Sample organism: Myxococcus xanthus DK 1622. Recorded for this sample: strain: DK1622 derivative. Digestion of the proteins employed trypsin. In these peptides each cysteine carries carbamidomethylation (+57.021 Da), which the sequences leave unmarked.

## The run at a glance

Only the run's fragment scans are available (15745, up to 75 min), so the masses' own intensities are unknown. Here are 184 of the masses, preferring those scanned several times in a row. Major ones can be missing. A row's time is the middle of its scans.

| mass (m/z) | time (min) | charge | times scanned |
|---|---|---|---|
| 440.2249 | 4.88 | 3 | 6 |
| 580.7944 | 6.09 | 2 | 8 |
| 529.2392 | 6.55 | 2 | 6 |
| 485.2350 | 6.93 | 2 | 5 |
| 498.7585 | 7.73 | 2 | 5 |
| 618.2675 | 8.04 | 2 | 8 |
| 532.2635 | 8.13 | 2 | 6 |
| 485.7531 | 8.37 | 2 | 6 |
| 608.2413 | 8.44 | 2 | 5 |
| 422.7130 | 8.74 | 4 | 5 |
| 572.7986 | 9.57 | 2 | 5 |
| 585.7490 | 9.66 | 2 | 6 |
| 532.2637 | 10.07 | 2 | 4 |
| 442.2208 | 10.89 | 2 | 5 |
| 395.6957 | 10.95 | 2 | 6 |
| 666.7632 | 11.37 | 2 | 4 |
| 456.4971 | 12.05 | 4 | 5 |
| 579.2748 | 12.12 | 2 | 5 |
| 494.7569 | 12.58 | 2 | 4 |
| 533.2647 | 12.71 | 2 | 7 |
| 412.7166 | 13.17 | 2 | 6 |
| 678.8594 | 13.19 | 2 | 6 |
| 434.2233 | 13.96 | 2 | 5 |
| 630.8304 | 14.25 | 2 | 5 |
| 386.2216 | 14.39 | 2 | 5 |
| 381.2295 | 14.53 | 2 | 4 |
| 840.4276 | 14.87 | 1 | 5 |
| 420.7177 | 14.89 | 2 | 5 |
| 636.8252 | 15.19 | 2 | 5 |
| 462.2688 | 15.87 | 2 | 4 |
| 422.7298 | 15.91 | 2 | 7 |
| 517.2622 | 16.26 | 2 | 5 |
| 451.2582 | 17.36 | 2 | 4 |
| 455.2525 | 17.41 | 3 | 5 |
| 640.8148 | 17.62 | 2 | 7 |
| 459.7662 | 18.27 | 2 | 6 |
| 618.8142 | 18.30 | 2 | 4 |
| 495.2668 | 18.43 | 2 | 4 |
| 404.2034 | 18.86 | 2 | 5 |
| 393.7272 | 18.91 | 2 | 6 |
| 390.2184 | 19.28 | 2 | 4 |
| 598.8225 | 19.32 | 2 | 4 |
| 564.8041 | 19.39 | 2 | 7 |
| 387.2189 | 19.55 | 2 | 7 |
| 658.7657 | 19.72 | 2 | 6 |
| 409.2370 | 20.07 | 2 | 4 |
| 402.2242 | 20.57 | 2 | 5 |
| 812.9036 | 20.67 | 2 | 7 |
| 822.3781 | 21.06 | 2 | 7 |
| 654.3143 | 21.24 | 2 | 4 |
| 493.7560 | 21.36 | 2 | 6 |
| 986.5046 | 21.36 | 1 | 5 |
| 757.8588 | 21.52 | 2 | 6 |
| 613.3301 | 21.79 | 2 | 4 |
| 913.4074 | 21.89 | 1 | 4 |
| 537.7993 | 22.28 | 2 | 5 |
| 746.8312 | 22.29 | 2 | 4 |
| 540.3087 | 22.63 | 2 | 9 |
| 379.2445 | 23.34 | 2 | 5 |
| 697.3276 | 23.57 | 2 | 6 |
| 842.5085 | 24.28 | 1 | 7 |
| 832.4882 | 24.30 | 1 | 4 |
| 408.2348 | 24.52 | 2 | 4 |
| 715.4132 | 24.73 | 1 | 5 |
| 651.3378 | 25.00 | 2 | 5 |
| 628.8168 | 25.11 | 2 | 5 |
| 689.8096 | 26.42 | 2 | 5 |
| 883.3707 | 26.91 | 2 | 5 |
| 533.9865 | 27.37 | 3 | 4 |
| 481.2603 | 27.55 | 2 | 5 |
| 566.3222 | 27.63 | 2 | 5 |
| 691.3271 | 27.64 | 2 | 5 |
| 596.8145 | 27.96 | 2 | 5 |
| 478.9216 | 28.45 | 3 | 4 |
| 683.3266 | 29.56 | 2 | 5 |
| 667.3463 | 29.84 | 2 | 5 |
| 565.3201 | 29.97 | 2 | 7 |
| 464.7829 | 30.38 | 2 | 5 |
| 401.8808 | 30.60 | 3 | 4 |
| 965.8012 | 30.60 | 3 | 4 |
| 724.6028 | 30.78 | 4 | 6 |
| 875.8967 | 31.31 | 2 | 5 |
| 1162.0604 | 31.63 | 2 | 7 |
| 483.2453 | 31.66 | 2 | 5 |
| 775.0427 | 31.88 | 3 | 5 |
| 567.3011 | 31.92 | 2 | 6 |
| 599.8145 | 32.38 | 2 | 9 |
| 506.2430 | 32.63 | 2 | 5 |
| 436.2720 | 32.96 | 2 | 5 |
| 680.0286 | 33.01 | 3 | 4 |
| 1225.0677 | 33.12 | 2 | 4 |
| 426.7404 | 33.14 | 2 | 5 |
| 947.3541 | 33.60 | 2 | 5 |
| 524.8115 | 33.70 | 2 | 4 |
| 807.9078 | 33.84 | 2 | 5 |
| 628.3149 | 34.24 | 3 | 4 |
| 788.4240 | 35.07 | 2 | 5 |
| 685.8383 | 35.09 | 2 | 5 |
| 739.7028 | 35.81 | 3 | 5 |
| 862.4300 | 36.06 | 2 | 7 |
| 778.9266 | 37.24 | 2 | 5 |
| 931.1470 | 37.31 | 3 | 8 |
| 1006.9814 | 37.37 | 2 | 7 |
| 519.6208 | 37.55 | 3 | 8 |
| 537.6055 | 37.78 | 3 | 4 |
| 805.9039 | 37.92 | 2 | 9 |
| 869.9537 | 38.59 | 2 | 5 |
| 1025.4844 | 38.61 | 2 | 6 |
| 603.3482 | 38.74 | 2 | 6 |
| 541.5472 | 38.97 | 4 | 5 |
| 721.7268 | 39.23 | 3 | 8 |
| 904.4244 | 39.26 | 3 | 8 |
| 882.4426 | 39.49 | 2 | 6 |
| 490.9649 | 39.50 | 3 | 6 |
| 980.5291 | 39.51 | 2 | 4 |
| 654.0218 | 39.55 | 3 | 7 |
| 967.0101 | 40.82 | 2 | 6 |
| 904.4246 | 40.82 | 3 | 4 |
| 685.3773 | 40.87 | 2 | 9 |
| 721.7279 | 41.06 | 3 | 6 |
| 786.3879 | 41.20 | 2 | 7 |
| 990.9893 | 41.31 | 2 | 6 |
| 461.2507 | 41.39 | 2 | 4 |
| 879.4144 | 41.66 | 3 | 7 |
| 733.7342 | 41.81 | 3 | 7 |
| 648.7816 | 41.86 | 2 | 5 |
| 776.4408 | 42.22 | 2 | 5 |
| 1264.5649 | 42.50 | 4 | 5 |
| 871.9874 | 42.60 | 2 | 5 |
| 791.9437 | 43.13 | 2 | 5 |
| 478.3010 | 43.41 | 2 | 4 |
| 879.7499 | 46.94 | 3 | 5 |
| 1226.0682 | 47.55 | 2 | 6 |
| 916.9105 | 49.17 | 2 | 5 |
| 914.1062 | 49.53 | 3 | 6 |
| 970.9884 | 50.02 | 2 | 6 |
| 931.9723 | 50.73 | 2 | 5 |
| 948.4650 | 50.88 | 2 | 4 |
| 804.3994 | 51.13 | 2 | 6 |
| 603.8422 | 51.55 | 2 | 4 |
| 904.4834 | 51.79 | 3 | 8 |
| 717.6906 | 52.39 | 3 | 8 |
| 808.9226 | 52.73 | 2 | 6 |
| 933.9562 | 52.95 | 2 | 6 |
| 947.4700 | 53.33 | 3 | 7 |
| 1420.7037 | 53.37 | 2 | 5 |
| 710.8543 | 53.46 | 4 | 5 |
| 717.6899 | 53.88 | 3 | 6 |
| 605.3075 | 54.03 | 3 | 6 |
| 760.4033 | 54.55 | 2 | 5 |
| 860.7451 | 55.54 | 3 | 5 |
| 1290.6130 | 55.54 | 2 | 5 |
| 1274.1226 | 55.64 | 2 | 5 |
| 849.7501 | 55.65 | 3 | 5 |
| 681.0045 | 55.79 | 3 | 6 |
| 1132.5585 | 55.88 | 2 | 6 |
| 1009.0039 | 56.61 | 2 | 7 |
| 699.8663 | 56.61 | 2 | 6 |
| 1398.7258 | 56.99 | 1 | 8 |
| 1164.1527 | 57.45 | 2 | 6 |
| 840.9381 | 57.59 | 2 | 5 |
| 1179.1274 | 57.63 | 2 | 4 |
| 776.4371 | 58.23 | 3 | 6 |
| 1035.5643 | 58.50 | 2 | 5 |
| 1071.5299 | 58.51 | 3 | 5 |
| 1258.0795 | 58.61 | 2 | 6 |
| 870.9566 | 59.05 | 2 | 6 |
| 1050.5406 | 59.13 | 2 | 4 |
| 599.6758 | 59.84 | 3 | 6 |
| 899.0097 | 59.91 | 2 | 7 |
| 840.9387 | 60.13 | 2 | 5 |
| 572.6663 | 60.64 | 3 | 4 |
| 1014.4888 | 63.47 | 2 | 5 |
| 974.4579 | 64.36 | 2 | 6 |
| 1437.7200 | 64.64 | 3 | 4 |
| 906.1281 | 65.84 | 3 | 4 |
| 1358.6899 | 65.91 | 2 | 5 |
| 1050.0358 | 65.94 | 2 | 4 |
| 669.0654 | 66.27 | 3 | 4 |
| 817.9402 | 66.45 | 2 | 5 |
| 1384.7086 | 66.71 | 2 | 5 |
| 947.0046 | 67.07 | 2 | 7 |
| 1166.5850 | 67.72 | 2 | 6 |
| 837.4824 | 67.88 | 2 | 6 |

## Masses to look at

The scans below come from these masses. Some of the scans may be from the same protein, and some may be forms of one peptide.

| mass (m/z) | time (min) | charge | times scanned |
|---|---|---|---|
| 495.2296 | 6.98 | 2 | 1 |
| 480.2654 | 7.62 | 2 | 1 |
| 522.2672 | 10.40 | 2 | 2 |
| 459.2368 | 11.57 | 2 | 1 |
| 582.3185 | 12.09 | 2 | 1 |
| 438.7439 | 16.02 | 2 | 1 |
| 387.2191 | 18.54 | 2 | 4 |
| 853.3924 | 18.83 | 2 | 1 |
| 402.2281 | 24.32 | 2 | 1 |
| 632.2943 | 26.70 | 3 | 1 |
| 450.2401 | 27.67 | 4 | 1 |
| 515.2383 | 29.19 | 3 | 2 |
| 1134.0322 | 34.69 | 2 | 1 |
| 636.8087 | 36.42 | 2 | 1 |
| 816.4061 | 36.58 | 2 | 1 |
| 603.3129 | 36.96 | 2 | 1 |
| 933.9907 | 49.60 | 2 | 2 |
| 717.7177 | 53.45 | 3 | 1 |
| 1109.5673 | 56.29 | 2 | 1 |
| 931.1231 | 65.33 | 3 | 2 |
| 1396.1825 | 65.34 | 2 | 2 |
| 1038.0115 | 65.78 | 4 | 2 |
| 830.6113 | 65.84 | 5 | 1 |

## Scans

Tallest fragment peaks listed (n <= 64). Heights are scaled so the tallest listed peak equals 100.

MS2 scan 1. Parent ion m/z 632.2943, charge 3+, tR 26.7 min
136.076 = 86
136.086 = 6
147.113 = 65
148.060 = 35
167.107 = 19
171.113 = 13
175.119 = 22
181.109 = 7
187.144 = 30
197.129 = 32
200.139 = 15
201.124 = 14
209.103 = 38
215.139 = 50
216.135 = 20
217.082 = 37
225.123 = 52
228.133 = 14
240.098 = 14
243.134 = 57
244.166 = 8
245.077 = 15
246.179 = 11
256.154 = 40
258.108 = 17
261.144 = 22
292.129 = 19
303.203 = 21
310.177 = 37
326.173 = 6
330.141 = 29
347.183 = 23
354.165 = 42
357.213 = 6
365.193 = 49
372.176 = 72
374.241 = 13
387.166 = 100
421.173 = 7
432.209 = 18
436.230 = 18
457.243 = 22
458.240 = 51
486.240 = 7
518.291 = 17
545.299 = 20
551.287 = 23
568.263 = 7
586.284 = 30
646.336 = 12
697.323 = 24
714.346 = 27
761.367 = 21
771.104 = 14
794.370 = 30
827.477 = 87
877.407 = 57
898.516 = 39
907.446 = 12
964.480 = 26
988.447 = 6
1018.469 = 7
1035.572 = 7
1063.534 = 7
Labelled peaks:
y(1) 147.113
y(2) 310.177
y(3) 457.243
y(4) 586.284
y(5) 714.346
y(6) 877.407
b(2) 216.135
b(4) 432.209
b(5) 545.299
b(6) 646.336
b(7) 761.367
b(9) 1018.469
y(5)-NH3 697.323
y(7)-NH3 988.447
int EQY 421.173
imm. Y 136.076
Top hit: SKSEITDEQYQEFYK
P(correct): 99%
Source protein: Chaperone protein HtpG (htpG, Q1CZI7)

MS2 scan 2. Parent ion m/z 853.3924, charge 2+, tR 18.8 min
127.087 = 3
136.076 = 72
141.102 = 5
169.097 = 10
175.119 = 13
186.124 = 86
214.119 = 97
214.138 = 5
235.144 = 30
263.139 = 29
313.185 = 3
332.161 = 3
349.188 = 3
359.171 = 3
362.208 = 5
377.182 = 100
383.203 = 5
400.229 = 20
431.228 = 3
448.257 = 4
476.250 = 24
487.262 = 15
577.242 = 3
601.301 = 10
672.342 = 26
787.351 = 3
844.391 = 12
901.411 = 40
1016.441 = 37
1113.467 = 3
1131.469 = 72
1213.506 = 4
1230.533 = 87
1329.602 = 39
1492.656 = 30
Labelled peaks:
y(1) 175.119
y(3) 400.229
y(4) 487.262
y(5) 601.301
y(6) 672.342
y(8) 844.391
y(9) 901.411
y(10) 1016.441
y(11) 1131.469
y(12) 1230.533
y(13) 1329.602
y(14) 1492.656
b(2) 214.119
b(3) 377.182
b(4) 476.250
y(3)-NH3 383.203
y(12)-NH3 1213.506
b(3)-H2O 359.171
a(2) 186.124
a(3) 349.188
a(4) 448.257
int VY-CO 235.144
int VY 263.139
int VYV 362.208
imm. Y 136.076
Top hit: NVYVVDDGGDANSPQR
P(correct): 99%
Source protein: Lipoprotein (MXAN_0283, Q1DFL0)

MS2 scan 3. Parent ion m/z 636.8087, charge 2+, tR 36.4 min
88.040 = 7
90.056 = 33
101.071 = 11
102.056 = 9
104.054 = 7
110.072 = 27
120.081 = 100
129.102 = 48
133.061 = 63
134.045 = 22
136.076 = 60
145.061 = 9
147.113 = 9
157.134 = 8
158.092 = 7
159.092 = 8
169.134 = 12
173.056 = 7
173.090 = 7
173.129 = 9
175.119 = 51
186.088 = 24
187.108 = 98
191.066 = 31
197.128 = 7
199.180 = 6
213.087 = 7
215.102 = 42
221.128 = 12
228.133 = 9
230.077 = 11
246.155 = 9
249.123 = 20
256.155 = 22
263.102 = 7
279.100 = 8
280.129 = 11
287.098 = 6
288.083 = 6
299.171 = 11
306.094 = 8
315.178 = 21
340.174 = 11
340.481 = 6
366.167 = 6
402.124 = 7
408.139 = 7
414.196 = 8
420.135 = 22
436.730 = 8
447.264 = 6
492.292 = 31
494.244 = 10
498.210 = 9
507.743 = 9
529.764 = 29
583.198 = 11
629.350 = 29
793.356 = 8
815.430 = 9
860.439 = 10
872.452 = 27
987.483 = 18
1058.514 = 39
Labelled peaks:
y(1) 175.119
y(2) 246.155
y(4) 492.292
y(5) 629.350
y(5)²⁺ 315.178
y(6) 815.430
y(7) 872.452
y(7)²⁺ 436.730
y(8) 987.483
y(8)²⁺ 494.244
y(9) 1058.514
y(9)²⁺ 529.764
b(2) 215.102
y(1)-NH3 158.092
a(1) 88.040
a(2) 187.108
int DG-CO 145.061
int DG 173.056
imm. H 110.072
imm. F 120.081
imm. W 159.092
Top hit: DVADGWHFVAR
P(correct): 99%
Source protein: Methyl-accepting chemotaxis protein (MXAN_0878, Q1DDY4)

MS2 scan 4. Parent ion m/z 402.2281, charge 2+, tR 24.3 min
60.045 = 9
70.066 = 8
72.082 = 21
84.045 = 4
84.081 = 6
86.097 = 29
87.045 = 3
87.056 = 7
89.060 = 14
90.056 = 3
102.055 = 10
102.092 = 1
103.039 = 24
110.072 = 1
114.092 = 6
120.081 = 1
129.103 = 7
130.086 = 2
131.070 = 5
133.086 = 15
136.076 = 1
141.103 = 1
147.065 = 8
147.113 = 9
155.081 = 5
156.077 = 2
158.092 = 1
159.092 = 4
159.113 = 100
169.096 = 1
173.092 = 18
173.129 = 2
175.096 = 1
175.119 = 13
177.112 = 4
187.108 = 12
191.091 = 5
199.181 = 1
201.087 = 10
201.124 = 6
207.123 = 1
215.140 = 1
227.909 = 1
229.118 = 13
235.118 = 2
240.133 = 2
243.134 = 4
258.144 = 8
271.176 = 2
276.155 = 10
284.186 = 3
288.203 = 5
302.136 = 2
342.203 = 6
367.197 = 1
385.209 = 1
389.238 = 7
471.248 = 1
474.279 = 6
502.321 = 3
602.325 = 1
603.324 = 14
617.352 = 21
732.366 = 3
Labelled peaks:
y(1) 147.113
y(2) 276.155
y(3) 389.238
y(4) 502.321
y(5) 617.352
b(2) 187.108
b(3) 302.136
y(1)-H2O 129.103
y(1)-NH3 130.086
y(2)-H2O 258.144
b(2)-H2O 169.096
a(1) 60.045
a(2) 159.113
int DL-CO 201.124
int LE-CO 215.140
int DL 229.118
int LE 243.134
int DLL 342.203
int DLLE 471.248
imm. V 72.082
imm. E-H2O 84.045
imm. K-NH3 84.081
imm. L/I 86.097
imm. E 102.055
Top hit: SVDLLEK
P(correct): 99%
Source protein: Chaperone protein HtpG (htpG, Q1CZI7)

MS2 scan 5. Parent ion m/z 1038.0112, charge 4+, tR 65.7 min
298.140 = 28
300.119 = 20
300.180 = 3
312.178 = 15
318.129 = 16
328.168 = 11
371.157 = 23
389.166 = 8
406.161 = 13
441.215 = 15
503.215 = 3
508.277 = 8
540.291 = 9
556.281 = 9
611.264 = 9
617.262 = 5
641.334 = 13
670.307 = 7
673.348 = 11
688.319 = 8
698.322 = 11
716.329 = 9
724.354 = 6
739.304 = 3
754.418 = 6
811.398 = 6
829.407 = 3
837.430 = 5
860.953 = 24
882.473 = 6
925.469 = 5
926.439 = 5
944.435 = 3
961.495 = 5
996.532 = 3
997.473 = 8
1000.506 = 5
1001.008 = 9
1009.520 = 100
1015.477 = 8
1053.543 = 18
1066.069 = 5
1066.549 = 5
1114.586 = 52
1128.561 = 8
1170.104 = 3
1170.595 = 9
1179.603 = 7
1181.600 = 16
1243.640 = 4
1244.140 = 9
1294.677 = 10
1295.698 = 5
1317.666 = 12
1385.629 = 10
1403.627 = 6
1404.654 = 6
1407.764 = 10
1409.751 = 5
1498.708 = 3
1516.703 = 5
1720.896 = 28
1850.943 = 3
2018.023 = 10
Labelled peaks:
y(2) 312.178
y(3) 441.215
y(4) 540.291
y(5) 641.334
y(6) 754.418
y(7) 882.473
y(8) 996.532
y(9) 1053.543
y(10) 1181.600
y(11) 1294.677
y(12) 1407.764
y(13)³⁺ 508.277
y(15) 1720.896
y(15)²⁺ 860.953
y(16)²⁺ 925.469
y(18) 2018.023
y(18)²⁺ 1009.520
y(18)³⁺ 673.348
y(19)²⁺ 1066.069
y(20)²⁺ 1114.586
y(22)²⁺ 1243.640
b(3) 318.129
b(4) 389.166
b(6) 617.262
b(7) 716.329
b(8) 829.407
b(9) 944.435
b(14) 1403.627
b(15) 1516.703
y(18)-H2O²⁺ 1000.506
y(18)-NH3²⁺ 1001.008
y(21)-H2O²⁺ 1170.104
y(21)-NH3²⁺ 1170.595
b(3)-H2O 300.119
b(4)-H2O 371.157
b(7)-H2O 698.322
b(8)-H2O 811.398
b(9)-H2O 926.439
b(14)-H2O 1385.629
b(15)-H2O 1498.708
int PAE 298.140
int PMV 328.168
int FEE 406.161
int FEEP 503.215
int PMVLD 556.281
int PAEPTD 611.264
y(22)²⁺ M+1 1244.140
Top hit: SETAPMVLDTEGTAIFEEPIPAEPTDLLQGNQLTVEHR
P(correct): 99%
Source protein: Lipoprotein (MXAN_6709, Q1CXP7)

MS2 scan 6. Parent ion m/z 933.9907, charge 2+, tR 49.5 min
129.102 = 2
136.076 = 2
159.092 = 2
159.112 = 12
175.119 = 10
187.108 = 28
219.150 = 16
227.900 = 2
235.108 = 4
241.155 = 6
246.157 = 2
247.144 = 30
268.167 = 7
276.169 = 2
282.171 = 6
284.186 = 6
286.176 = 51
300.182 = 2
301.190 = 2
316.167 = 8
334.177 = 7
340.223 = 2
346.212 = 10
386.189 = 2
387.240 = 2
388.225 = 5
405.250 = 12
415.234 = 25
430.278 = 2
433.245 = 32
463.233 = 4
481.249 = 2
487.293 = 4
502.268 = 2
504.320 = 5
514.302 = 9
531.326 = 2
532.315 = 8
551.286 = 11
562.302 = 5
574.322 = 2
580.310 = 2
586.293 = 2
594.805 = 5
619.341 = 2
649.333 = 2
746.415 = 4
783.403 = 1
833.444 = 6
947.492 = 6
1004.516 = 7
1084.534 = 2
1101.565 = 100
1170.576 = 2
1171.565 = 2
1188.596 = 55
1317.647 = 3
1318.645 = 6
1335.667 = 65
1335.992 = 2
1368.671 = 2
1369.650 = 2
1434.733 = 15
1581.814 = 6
Labelled peaks:
y(1) 175.119
y(2) 246.157
y(4) 430.278
y(5) 531.326
y(7) 746.415
y(8) 833.444
y(9) 947.492
y(10) 1004.516
y(11) 1101.565
y(11)²⁺ 551.286
y(12) 1188.596
y(12)²⁺ 594.805
y(13) 1335.667
y(14) 1434.733
y(15) 1581.814
b(2) 187.108
b(3) 286.176
b(4) 433.245
b(5) 532.315
y(11)-NH3 1084.534
y(12)-NH3 1171.565
y(12)-NH3²⁺ 586.293
y(13)-H2O 1317.647
b(3)-H2O 268.167
b(4)-H2O 415.234
b(5)-H2O 514.302
b(13)-H2O 1318.645
a(2) 159.112
a(4) 405.250
a(5) 504.320
int VF-CO 219.150
int FS 235.108
int VF 247.144
int VFS-H2O 316.167
int VFS 334.177
int VVF 346.212
int FVFS 481.249
Top hit: SVVFVFSPGNSSQTALAR
P(correct): 99%
Source protein: Lipoprotein (MXAN_0283, Q1DFL0)

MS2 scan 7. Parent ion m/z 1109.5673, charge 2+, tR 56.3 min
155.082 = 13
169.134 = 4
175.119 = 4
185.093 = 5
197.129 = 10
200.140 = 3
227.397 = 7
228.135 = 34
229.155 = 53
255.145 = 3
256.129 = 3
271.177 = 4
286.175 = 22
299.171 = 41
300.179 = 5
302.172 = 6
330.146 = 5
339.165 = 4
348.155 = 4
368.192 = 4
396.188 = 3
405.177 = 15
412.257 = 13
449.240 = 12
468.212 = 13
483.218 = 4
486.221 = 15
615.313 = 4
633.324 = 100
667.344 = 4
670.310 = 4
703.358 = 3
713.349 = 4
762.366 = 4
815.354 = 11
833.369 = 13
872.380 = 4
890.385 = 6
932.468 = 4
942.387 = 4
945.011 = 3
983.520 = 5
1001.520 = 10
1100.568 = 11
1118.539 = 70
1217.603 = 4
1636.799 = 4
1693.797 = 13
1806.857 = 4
Labelled peaks:
y(2) 229.155
y(3) 286.175
y(4) 449.240
y(6) 633.324
y(7) 762.366
y(11) 1118.539
y(12) 1217.603
b(3) 299.171
b(11) 1001.520
y(6)-H2O 615.313
b(4)-H2O 368.192
b(8)-NH3 713.349
b(11)-H2O 983.520
a(3) 271.177
p-H2O²⁺ 1100.568
int GP 155.082
int VP-CO 169.134
int PS 185.093
int VP 197.129
int NL-CO 200.140
int NL 228.135
int PSA 256.129
int LST 302.172
int PSY-H2O 330.146
int PSY 348.155
int PSYG 405.177
int PSATE 486.221
Top hit: ANLSTGSVSLAVPSATEPSYGPI
P(correct): 90%
Source protein: Lipoprotein (MXAN_0283, Q1DFL0)

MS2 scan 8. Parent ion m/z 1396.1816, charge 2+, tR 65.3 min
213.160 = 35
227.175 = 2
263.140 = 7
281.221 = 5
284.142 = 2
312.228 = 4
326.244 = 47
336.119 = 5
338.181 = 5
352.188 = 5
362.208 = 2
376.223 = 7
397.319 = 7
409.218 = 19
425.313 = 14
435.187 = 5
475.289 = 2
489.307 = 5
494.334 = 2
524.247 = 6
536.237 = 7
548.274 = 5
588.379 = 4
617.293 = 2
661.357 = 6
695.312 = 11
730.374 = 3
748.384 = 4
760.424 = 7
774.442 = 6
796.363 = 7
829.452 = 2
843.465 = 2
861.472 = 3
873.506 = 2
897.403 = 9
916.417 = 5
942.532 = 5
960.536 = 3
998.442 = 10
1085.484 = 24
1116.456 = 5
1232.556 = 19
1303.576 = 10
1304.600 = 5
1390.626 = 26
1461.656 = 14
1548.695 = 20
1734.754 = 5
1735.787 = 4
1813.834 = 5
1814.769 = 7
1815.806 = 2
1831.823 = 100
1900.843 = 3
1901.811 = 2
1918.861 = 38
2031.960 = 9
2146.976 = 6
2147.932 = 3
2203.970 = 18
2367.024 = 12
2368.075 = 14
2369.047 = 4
Labelled peaks:
y(2) 338.181
y(3) 409.218
y(4) 524.247
y(6) 695.312
y(7) 796.363
y(8) 897.403
y(9) 998.442
y(10) 1085.484
y(11) 1232.556
y(12) 1303.576
y(13) 1390.626
y(14) 1461.656
y(15) 1548.695
y(16) 1734.754
y(17) 1831.823
y(17)²⁺ 916.417
y(18) 1918.861
y(19) 2031.960
y(20) 2146.976
y(21) 2203.970
y(22) 2367.024
b(2) 213.160
b(3) 326.244
b(4) 425.313
b(5) 588.379
b(7) 760.424
b(8) 873.506
b(9) 960.536
y(17)-H2O 1813.834
y(17)-NH3 1814.769
y(18)-H2O 1900.843
y(18)-NH3 1901.811
b(9)-H2O 942.532
a(4) 397.319
int LL 227.175
int VY 263.140
int YGD 336.119
int LVY 376.223
int VYGD 435.187
int LLVY 489.307
Top hit: VLLVYGDLSPWSASAFSTTTGNDAYR
P(correct): 99%
Source protein: Lipoprotein (MXAN_6709, Q1CXP7)

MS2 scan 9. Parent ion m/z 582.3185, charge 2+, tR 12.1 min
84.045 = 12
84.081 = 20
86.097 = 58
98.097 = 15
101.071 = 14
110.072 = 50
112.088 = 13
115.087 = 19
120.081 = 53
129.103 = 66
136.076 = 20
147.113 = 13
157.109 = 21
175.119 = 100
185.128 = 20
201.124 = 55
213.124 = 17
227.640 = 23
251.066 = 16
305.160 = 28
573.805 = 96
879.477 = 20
Labelled peaks:
y(1) 175.119
y(1)-H2O 157.109
p-NH3²⁺ 573.805
imm. Q-NH3 84.045
imm. K-NH3 84.081
imm. Q 101.071
imm. R-NH3 112.088
imm. F 120.081
Top hit: KRSFGTQSPR
P(correct): 55%
Lower-ranked matches: other, 45%
Source protein: Transposase, unclassified family (MXAN_4128, Q1D4X0), if the peptide is right

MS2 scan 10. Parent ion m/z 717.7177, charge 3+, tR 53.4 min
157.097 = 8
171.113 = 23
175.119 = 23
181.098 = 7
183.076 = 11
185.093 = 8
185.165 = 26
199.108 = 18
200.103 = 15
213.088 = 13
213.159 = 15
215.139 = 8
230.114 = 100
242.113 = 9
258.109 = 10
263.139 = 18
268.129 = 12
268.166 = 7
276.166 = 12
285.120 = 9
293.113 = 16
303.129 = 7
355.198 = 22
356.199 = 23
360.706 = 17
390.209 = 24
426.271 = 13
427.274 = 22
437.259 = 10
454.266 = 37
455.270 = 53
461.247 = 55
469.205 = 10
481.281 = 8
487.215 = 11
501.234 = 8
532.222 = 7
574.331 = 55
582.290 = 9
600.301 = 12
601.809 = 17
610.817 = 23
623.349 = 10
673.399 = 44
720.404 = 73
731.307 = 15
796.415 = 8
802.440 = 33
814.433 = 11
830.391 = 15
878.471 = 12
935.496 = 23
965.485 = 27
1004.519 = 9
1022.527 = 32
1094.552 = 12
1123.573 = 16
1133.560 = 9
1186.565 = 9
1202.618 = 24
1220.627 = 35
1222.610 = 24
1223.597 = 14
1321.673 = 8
Labelled peaks:
y(1) 175.119
y(5) 623.349
y(6) 720.404
y(6)²⁺ 360.706
y(8) 878.471
y(9) 935.496
y(10) 1022.527
y(11) 1123.573
y(12) 1220.627
y(12)²⁺ 610.817
b(4) 303.129
y(10)-H2O 1004.519
y(12)-H2O 1202.618
y(12)-H2O²⁺ 601.809
b(4)-H2O 285.120
b(6)-H2O 487.215
b(7)-H2O 600.301
b(9)-H2O 814.433
int PTSGGT 501.234
Top hit: SGGTTTLLTVPTSGGTPSTLFR
P(correct): 90%
Source protein: Lipoprotein (MXAN_0283, Q1DFL0)
Likely also present: AQSSDEIVVGAEYEVLANTR (3+), giving b(2) 200.103, y(2) 276.166, y(3) 390.209, y(4) 461.247, y(5) 574.331, y(6) 673.399, y(7) 802.440, b(8) 830.391, y(9) 1094.552, b(12) 1186.565, y(11) 1222.610, y(12) 1321.673

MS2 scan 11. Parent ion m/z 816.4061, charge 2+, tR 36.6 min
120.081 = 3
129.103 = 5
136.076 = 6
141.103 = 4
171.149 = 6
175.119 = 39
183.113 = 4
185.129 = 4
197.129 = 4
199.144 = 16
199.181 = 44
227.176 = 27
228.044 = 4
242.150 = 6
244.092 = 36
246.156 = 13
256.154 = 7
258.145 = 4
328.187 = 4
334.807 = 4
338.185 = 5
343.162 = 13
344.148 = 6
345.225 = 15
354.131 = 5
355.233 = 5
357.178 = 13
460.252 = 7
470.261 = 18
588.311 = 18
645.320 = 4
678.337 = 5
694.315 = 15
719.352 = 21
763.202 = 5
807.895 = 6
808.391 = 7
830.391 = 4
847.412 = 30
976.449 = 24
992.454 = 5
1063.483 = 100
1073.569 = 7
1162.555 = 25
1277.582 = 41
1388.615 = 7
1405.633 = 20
Labelled peaks:
y(1) 175.119
y(2) 246.156
y(3) 345.225
y(4) 460.252
y(5) 588.311
y(6) 719.352
y(7) 847.412
y(8) 976.449
y(9) 1063.483
y(10) 1162.555
y(11) 1277.582
y(12) 1405.633
b(2) 227.176
b(3) 355.233
b(4) 470.261
y(7)-NH3 830.391
y(12)-NH3 1388.615
y(12)-H2O²⁺ 694.315
a(2) 199.181
p-NH3²⁺ 807.895
int LQ 242.150
int QD 244.092
int QDV 343.162
int LQD 357.178
p-NH3²⁺ M+1 808.391
Top hit: LLQDVSEQMQDVAR
P(correct): 99%
Source protein: Methyl-accepting chemotaxis protein (MXAN_0878, Q1DDY4)

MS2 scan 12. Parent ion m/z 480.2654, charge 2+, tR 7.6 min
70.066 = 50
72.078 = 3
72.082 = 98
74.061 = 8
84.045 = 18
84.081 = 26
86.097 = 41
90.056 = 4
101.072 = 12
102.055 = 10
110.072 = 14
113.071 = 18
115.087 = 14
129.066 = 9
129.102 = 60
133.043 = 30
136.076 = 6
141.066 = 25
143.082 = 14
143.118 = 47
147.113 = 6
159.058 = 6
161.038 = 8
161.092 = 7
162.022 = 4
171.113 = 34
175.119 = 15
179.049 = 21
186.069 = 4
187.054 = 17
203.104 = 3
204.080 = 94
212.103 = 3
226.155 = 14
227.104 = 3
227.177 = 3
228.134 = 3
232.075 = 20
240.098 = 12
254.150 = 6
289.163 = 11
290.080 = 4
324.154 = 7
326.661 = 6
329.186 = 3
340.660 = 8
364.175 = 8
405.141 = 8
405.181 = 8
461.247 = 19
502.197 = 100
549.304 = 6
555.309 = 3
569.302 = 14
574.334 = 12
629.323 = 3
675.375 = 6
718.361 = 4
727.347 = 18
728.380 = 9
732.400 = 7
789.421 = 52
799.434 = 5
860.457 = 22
Labelled peaks:
y(1) 175.119
y(4) 461.247
y(5) 574.334
y(6) 675.375
y(7) 732.400
y(8) 789.421
y(9) 860.457
b(2) 171.113
b(3) 228.134
y(6)-H2O²⁺ 329.186
a(2) 143.118
imm. V 72.082
imm. T 74.061
imm. Q-NH3 84.045
imm. L/I 86.097
imm. Q 101.072
Top hit: VAGGTISQAR
P(correct): 99%
Source protein: Aspartate ammonia-lyase (MXAN_3400, Q1D6X6)

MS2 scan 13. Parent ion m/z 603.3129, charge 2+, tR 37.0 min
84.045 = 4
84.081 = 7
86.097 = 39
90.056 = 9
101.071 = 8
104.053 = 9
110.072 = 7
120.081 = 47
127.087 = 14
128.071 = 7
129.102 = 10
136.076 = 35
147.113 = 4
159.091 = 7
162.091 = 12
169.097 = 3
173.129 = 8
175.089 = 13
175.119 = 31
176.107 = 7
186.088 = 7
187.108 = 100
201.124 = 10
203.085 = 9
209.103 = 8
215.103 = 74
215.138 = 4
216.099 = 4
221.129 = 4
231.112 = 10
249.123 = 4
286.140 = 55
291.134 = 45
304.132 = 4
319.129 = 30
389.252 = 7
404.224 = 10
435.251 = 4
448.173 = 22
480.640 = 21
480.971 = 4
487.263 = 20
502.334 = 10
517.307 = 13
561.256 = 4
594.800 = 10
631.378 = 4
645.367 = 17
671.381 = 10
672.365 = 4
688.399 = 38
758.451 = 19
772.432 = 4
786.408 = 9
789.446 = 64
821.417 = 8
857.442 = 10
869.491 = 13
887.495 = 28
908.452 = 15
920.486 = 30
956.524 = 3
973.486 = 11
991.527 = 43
Labelled peaks:
y(1) 175.119
y(3) 389.252
y(4) 502.334
y(5) 631.378
y(6) 688.399
y(7) 789.446
y(8) 920.486
y(9) 991.527
b(2) 215.103
b(3) 286.140
y(9)-H2O²⁺ 487.263
a(2) 187.108
p-NH3²⁺ 594.800
int AM-CO 175.089
int AM 203.085
int IT 215.138
int AMT 304.132
imm. E-H2O 84.045
imm. L/I 86.097
imm. M 104.053
Top hit: DVAMTGEITLR
P(correct): 99%
Source protein: Lon protease 1 (lon1, P36773)

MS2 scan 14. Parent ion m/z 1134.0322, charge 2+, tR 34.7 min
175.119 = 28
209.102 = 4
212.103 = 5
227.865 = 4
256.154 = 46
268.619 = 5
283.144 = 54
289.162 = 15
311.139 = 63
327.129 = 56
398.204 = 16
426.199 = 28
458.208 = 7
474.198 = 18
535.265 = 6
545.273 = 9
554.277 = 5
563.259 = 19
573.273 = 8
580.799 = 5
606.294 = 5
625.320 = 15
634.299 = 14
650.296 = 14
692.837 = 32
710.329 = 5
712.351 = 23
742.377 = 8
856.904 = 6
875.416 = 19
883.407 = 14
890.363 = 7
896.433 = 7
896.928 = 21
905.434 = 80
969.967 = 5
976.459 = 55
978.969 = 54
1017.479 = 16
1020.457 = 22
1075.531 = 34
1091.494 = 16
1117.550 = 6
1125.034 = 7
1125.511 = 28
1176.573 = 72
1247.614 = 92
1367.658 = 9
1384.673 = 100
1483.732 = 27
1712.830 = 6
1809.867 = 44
Labelled peaks:
y(1) 175.119
y(2) 289.162
y(4) 554.277
y(5) 625.320
y(6) 712.351
y(7) 875.416
y(8) 976.459
y(9) 1075.531
y(10) 1176.573
y(11) 1247.614
y(12) 1384.673
y(12)²⁺ 692.837
y(13) 1483.732
y(13)²⁺ 742.377
y(15) 1712.830
y(15)²⁺ 856.904
y(16) 1809.867
y(16)²⁺ 905.434
y(17)²⁺ 978.969
b(2) 311.139
b(3) 458.208
b(7) 883.407
b(8) 1020.457
b(9) 1091.494
y(12)-NH3 1367.658
y(16)-H2O²⁺ 896.433
y(16)-NH3²⁺ 896.928
y(17)-H2O²⁺ 969.967
a(2) 283.144
p-H2O²⁺ 1125.034
p-NH3²⁺ 1125.511
int HA 209.102
int PN 212.103
int PND 327.129
int PNDV 426.199
int FPND 474.198
int PNDVH 563.259
int PNDVHA 634.299
Top hit: FYFPNDVHATVTYSAQHNR
P(correct): 99%
Source protein: Lipoprotein (MXAN_6709, Q1CXP7)

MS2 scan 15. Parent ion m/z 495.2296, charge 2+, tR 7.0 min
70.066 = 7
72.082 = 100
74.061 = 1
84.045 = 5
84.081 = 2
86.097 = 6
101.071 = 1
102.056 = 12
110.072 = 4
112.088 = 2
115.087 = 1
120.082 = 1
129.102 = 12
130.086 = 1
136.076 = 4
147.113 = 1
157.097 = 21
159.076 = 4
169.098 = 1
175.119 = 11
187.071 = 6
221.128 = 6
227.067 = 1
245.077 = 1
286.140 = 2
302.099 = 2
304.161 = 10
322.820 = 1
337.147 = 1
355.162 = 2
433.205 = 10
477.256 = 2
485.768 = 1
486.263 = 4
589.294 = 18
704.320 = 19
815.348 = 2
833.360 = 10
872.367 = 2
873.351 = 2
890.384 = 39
Labelled peaks:
y(1) 175.119
y(2) 304.161
y(3) 433.205
y(5) 589.294
y(6) 704.320
y(7) 833.360
y(8) 890.384
b(2) 157.097
b(3) 286.140
b(8) 815.348
y(8)-H2O 872.367
y(8)-NH3 873.351
a(2) 129.102
int GE-CO 159.076
int GE 187.071
int ED-H2O 227.067
int ED 245.077
int GED 302.099
imm. V 72.082
imm. E-H2O 84.045
imm. E 102.056
imm. R-NH3 112.088
Top hit: VGEDGVEER
P(correct): 99%
Source protein: Lipoxygenase family protein (MXAN_1744, Q1DBH9)

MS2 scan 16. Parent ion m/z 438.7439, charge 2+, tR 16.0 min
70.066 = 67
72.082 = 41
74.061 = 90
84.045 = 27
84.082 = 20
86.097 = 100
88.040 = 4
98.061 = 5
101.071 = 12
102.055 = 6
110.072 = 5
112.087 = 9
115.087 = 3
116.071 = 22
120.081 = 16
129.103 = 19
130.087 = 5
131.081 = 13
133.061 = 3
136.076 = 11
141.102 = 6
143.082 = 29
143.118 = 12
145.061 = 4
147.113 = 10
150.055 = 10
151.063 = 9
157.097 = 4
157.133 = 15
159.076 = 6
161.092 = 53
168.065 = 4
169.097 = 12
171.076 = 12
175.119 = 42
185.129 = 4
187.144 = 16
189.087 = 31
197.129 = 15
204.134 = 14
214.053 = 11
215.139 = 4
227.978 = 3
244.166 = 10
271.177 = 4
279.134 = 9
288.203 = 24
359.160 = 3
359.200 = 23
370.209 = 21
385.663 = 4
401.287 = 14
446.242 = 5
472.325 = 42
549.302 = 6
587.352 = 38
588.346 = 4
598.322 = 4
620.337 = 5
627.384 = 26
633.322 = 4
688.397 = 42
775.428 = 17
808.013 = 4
Labelled peaks:
y(1) 175.119
y(2) 288.203
y(3) 401.287
y(4) 472.325
y(5) 587.352
y(6) 688.397
y(7) 775.428
b(2) 189.087
y(2)-NH3 271.177
b(2)-H2O 171.076
a(1) 74.061
a(2) 161.092
int AI-CO 157.133
int AI 185.129
imm. L/I 86.097
imm. D 88.040
imm. R-NH3 112.087
Top hit: TSTDAIIR
P(correct): 99%
Source protein: Diacylglycerol kinase (MXAN_2813, Q1D8J3)

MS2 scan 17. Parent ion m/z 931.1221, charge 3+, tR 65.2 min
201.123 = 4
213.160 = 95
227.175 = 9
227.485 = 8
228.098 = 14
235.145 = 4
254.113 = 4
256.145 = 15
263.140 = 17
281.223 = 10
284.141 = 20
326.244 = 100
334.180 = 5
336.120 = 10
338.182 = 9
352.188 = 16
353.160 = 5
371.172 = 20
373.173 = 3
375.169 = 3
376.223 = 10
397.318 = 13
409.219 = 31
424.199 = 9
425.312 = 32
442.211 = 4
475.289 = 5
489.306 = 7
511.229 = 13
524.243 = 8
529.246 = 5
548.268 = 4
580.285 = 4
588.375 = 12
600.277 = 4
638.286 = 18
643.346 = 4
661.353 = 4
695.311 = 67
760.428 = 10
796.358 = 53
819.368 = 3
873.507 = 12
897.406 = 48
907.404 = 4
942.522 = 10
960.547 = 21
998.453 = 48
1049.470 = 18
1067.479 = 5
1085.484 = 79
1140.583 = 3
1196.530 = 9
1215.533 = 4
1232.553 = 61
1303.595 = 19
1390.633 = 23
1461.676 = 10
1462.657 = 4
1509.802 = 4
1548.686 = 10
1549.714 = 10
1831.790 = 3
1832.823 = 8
Same neutral mass as scan 8, at another charge and at about the same time. Shared peaks include that scan's y(7), y(8), y(9), y(10), y(11), y(12), y(13) and y(15).
Labelled peaks:
y(2) 338.182
y(3) 409.219
y(4) 524.243
y(5) 638.286
y(6) 695.311
y(7) 796.358
y(8) 897.406
y(9) 998.453
y(10) 1085.484
y(11) 1232.553
y(12) 1303.595
y(13) 1390.633
y(15) 1548.686
b(2) 213.160
b(3) 326.244
b(4) 425.312
b(5) 588.375
b(7) 760.428
b(8) 873.507
b(9) 960.547
y(4)-NH3²⁺ 254.113
y(10)-H2O 1067.479
y(11)-NH3 1215.533
y(17)-H2O²⁺ 907.404
b(9)-H2O 942.522
a(4) 397.318
int LS 201.123
int LL 227.175
int VY-CO 235.145
int PW-CO 256.145
int VY 263.140
int PW 284.141
int YGD 336.120
int SPW-H2O 353.160
int SPW 371.172
int GDLS 373.173
int LVY 376.223
int PWSA 442.211
int LLVY 489.306
int PWSASA 600.277
Top hit: VLLVYGDLSPWSASAFSTTTGNDAYR
P(correct): 99%
Source protein: Lipoprotein (MXAN_6709, Q1CXP7)

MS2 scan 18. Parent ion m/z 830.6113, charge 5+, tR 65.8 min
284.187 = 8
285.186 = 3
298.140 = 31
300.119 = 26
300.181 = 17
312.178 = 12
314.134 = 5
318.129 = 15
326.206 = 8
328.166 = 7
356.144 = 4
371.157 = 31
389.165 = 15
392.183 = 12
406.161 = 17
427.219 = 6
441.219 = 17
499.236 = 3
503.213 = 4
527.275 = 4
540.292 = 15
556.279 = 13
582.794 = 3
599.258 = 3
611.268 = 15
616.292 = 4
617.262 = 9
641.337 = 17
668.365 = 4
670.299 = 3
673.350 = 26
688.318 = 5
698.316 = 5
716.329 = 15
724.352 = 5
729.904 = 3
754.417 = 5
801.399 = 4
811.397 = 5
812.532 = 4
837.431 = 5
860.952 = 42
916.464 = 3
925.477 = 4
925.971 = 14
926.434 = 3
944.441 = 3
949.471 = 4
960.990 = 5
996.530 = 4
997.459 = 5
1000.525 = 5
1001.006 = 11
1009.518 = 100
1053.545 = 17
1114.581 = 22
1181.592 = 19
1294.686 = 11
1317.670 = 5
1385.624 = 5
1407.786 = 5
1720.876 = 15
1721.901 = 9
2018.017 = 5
Same neutral mass as scan 5, in a different charge state and at about the same time. Shared peaks include that scan's y(12), y(15), y(15)²⁺, y(16)²⁺, y(18), y(18)²⁺, y(18)³⁺ and y(20)²⁺.
Labelled peaks:
y(2) 312.178
y(3) 441.219
y(4) 540.292
y(5) 641.337
y(6) 754.417
y(8) 996.530
y(9) 1053.545
y(9)²⁺ 527.275
y(10) 1181.592
y(11) 1294.686
y(12) 1407.786
y(15) 1720.876
y(15)²⁺ 860.952
y(16)²⁺ 925.477
y(17)²⁺ 960.990
y(18) 2018.017
y(18)²⁺ 1009.518
y(18)³⁺ 673.350
y(20)²⁺ 1114.581
b(3) 318.129
b(4) 389.165
b(6) 617.262
b(7) 716.329
b(9) 944.441
y(10)-NH3²⁺ 582.794
y(16)-H2O²⁺ 916.464
y(18)-H2O²⁺ 1000.525
y(18)-NH3²⁺ 1001.006
b(3)-H2O 300.119
b(4)-H2O 371.157
b(6)-H2O 599.258
b(7)-H2O 698.316
b(8)-H2O 811.397
b(9)-H2O 926.434
b(14)-H2O 1385.624
int PAE 298.140
int PTD 314.134
int PMV 328.166
int EEP 356.144
int FEE 406.161
int PTDL 427.219
int FEEP 503.213
int PMVLD 556.279
int PAEPTD 611.268
int PTDLLQ 668.365
Top hit: SETAPMVLDTEGTAIFEEPIPAEPTDLLQGNQLTVEHR
P(correct): 99%
Source protein: Lipoprotein (MXAN_6709, Q1CXP7)

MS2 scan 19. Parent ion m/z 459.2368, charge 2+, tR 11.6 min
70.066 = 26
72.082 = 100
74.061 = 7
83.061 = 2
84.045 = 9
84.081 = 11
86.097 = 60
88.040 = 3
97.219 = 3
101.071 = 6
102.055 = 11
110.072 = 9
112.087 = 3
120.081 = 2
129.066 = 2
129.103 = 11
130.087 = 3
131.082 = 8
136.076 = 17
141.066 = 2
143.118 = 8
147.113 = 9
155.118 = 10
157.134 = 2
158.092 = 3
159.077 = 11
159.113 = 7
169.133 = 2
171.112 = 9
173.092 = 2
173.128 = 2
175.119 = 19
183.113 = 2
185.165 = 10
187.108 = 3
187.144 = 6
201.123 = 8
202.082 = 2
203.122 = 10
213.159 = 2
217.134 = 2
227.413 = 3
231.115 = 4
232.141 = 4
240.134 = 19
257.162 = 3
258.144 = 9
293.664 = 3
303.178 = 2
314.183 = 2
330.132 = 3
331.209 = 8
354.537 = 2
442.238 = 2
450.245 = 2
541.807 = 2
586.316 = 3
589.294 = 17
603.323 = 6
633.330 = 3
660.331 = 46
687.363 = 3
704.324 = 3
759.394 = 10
Labelled peaks:
y(1) 175.119
y(2) 232.141
y(3) 331.209
y(5) 589.294
y(6) 660.331
y(7) 759.394
b(2) 159.077
b(3) 258.144
y(1)-NH3 158.092
y(3)-NH3 314.183
y(4)-H2O 442.238
b(2)-H2O 141.066
b(3)-H2O 240.134
a(2) 131.082
int VA-CO 143.118
int SV-CO 159.113
int VA 171.112
int SV 187.108
int AEE 330.132
imm. V 72.082
imm. E-H2O 84.045
imm. E 102.055
imm. R-NH3 112.087
Top hit: ASVAEEVGR
P(correct): 99%
Source protein: Methyl-accepting chemotaxis protein (MXAN_0878, Q1DDY4)

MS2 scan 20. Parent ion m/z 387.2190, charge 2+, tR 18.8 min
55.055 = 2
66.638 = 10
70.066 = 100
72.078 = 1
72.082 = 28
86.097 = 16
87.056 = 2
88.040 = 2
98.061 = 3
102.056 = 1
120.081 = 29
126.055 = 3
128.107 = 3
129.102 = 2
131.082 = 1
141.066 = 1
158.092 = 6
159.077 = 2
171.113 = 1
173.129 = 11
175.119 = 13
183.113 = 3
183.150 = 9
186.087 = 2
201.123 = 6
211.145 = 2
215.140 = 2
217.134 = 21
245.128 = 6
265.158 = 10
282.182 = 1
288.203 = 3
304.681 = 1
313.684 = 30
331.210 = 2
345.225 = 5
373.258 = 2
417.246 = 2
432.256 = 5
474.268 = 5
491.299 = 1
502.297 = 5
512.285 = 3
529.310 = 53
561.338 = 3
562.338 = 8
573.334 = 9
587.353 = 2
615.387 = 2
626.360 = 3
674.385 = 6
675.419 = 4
Labelled peaks:
y(1) 175.119
y(3) 331.210
y(4) 432.256
y(5) 529.310
y(5)²⁺ 265.158
y(6) 626.360
y(6)²⁺ 313.684
b(2) 245.128
y(1)-NH3 158.092
y(5)-NH3 512.285
y(6)-H2O²⁺ 304.681
a(2) 217.134
int TG-CO 131.082
int TG-H2O 141.066
int TG 159.077
imm. P 70.066
imm. V 72.082
imm. F 120.081
Top hit: FPPTGVR
P(correct): 99%
Source protein: Lipoprotein (MXAN_6709, Q1CXP7)

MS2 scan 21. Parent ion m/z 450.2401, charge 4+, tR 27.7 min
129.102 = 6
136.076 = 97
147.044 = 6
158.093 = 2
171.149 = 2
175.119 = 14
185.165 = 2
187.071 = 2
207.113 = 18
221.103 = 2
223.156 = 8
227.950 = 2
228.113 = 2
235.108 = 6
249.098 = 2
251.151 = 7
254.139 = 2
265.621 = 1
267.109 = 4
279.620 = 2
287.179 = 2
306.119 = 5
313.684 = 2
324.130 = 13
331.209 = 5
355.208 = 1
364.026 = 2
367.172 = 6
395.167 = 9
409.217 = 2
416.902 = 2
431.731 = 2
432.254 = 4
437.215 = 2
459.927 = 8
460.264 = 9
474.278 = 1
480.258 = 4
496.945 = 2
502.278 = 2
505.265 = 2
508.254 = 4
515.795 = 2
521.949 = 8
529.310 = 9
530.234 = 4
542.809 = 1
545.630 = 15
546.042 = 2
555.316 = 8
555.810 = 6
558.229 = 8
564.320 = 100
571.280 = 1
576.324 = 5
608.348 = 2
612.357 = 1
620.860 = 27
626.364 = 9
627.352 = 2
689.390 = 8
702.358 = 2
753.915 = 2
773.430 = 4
Labelled peaks:
y(1) 175.119
y(3) 331.209
y(4) 432.254
y(5) 529.310
y(6) 626.364
y(6)²⁺ 313.684
y(7) 773.430
y(9)²⁺ 515.795
y(10)²⁺ 564.320
y(11)²⁺ 620.860
y(12)²⁺ 689.390
y(12)³⁺ 459.927
y(13)²⁺ 753.915
y(14)³⁺ 521.949
y(15)³⁺ 545.630
b(2) 235.108
b(5) 558.229
b(5)²⁺ 279.620
y(1)-NH3 158.093
y(6)-H2O 608.348
y(10)-H2O²⁺ 555.316
y(10)-NH3²⁺ 555.810
a(2) 207.113
a(5) 530.234
int GE 187.071
int HL-CO 223.156
int EH-H2O 249.098
int HL 251.151
int EH 267.109
int GEH-H2O 306.119
int GEH 324.130
int PTR 355.208
int AGEH 395.167
int GEHL 437.215
int PTRF 502.278
imm. Y 136.076
y(12)³⁺ M+1 460.264
Top hit: YAGEHLPTRFPPTGVR
P(correct): 50%
Lower-ranked matches: YAGEHIPTRFPPTGVR, 50%
I/L variants: identical fragment masses.
Source protein: Lipoprotein (MXAN_6709, Q1CXP7)

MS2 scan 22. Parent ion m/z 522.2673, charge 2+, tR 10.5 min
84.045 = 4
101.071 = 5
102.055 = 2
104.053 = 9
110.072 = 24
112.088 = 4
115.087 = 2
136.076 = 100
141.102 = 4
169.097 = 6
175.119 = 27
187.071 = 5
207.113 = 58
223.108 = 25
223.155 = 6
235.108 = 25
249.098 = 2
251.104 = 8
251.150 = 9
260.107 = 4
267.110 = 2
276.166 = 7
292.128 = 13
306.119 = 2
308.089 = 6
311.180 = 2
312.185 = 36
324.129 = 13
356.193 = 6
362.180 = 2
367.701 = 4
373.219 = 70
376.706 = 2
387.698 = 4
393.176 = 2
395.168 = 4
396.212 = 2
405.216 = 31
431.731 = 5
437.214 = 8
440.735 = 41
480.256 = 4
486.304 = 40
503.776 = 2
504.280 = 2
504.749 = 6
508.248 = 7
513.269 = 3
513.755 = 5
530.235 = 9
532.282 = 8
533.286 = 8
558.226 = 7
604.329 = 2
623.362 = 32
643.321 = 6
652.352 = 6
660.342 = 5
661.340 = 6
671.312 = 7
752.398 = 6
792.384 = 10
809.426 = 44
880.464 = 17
Labelled peaks:
y(1) 175.119
y(2) 276.166
y(3) 373.219
y(4) 486.304
y(5) 623.362
y(5)²⁺ 312.185
y(6) 752.398
y(6)²⁺ 376.706
y(7) 809.426
y(7)²⁺ 405.216
y(8) 880.464
y(8)²⁺ 440.735
b(2) 235.108
b(3) 292.128
b(5) 558.226
b(6) 671.312
y(3)-NH3 356.193
y(6)-H2O²⁺ 367.701
y(7)-H2O²⁺ 396.212
y(8)-H2O²⁺ 431.731
a(2) 207.113
a(5) 530.235
a(6) 643.321
p-NH3²⁺ 513.755
int GE 187.071
int HL-CO 223.155
int EH-H2O 249.098
int HL 251.150
int EH 267.110
int GEH-H2O 306.119
int GEH 324.129
int AGEH 395.168
int GEHL 437.214
imm. E-H2O 84.045
imm. E 102.055
imm. H 110.072
imm. R-NH3 112.088
imm. Y 136.076
Top hit: YAGEHLPTR
P(correct): 50%
Lower-ranked matches: YAGEHIPTR, 50%
I/L variants: identical fragment masses.
Source protein: Lipoprotein (MXAN_6709, Q1CXP7)

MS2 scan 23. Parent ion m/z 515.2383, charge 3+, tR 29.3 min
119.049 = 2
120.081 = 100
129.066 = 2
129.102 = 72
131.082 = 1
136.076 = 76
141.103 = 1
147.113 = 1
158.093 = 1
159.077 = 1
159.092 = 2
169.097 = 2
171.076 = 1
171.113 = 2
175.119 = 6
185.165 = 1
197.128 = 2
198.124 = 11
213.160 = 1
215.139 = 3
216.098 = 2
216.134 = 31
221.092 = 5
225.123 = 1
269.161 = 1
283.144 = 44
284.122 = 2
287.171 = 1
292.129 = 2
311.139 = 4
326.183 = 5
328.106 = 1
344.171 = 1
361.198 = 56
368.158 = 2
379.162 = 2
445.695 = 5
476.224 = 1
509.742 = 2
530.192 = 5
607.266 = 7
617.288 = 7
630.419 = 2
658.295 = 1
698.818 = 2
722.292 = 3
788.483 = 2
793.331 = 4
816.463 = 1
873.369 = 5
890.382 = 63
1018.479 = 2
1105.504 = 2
Labelled peaks:
y(1) 175.119
y(2) 361.198
y(3) 476.224
y(4) 607.266
y(5) 722.292
y(6) 793.331
y(7) 890.382
y(7)²⁺ 445.695
y(8) 1018.479
y(8)²⁺ 509.742
y(9) 1105.504
y(11)²⁺ 617.288
y(12)²⁺ 698.818
b(2) 311.139
b(3) 368.158
y(1)-NH3 158.093
y(2)-NH3 344.171
a(2) 283.144
int GA 129.066
int AS-CO 131.082
int PA-CO 141.103
int AS 159.077
int PA 169.097
int SK-H2O 198.124
int GAS 216.098
int SK 216.134
int YG 221.092
int ASK-H2O 269.161
int PAD 284.122
int ASK 287.171
int YGA 292.129
int YGAS 379.162
int PADMD 530.192
imm. F 120.081
imm. Y 136.076
imm. W 159.092
Top hit: FYGASKPADMDWR
P(correct): 99%
Source protein: Lipoprotein (MXAN_6709, Q1CXP7)

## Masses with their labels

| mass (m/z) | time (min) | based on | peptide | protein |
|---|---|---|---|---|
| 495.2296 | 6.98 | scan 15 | VGEDGVEER | Lipoxygenase family protein (Q1DBH9) |
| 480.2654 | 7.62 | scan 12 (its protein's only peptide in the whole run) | VAGGTISQAR | Aspartate ammonia-lyase (Q1D6X6) (rests on one peptide) |
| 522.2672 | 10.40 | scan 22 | YAGEHLPTR (I or L uncertain) | Lipoprotein (Q1CXP7) |
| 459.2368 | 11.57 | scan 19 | ASVAEEVGR | Methyl-accepting chemotaxis protein (Q1DDY4) |
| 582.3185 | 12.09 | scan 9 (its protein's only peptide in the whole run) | KRSFGTQSPR (uncertain) | Transposase, unclassified family (Q1D4X0), if the peptide is right (rests on one peptide) |
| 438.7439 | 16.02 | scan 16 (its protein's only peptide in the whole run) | TSTDAIIR | Diacylglycerol kinase (Q1D8J3) (rests on one peptide) |
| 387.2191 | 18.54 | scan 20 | FPPTGVR | Lipoprotein (Q1CXP7) |
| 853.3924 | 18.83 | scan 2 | NVYVVDDGGDANSPQR | Lipoprotein (Q1DFL0) |
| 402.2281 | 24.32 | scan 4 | SVDLLEK | htpG |
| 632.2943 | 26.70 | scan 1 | SKSEITDEQYQEFYK | htpG |
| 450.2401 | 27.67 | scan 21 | YAGEHLPTRFPPTGVR (I or L uncertain) | Lipoprotein (Q1CXP7) |
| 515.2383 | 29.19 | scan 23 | FYGASKPADMDWR | Lipoprotein (Q1CXP7) |
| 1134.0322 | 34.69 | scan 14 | FYFPNDVHATVTYSAQHNR | Lipoprotein (Q1CXP7) |
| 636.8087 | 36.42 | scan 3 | DVADGWHFVAR | Methyl-accepting chemotaxis protein (Q1DDY4) |
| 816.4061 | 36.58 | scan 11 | LLQDVSEQMQDVAR | Methyl-accepting chemotaxis protein (Q1DDY4) |
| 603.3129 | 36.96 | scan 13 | DVAMTGEITLR | lon1 |
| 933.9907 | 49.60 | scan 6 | SVVFVFSPGNSSQTALAR | Lipoprotein (Q1DFL0) |
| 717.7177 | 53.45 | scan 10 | SGGTTTLLTVPTSGGTPSTLFR | Lipoprotein (Q1DFL0) |
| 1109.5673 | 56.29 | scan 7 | ANLSTGSVSLAVPSATEPSYGPI | Lipoprotein (Q1DFL0) |
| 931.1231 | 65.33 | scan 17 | VLLVYGDLSPWSASAFSTTTGNDAYR | Lipoprotein (Q1CXP7) |
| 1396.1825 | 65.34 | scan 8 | VLLVYGDLSPWSASAFSTTTGNDAYR | Lipoprotein (Q1CXP7) |
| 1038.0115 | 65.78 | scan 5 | SETAPMVLDTEGTAIFEEPIPAEPTDLLQGNQLTVEHR | Lipoprotein (Q1CXP7) |
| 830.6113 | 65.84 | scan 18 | SETAPMVLDTEGTAIFEEPIPAEPTDLLQGNQLTVEHR | Lipoprotein (Q1CXP7) |

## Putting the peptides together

- Scans 1 and 4: 2 peptides of Chaperone protein HtpG (htpG, Q1CZI7). These scans cover residues 246-260 and 364-370 of its 654 residues.
- Scans 2, 6, 7 and 10: 4 peptides of Lipoprotein (MXAN_0283, Q1DFL0). These scans cover residues 52-67, 92-113, 137-154 and 298-320 of its 320 residues.
- Scans 3, 11 and 19: 3 peptides of Methyl-accepting chemotaxis protein (MXAN_0878, Q1DDY4). These scans cover residues 253-263, 416-424 and 614-627 of its 631 residues.
- Scans 5, 8, 14, 17, 18, 20, 21, 22 and 23: 7 peptides of Lipoprotein (MXAN_6709, Q1CXP7). These scans cover residues 107-157, 200-218, 362-377 and 399-424 of its 485 residues.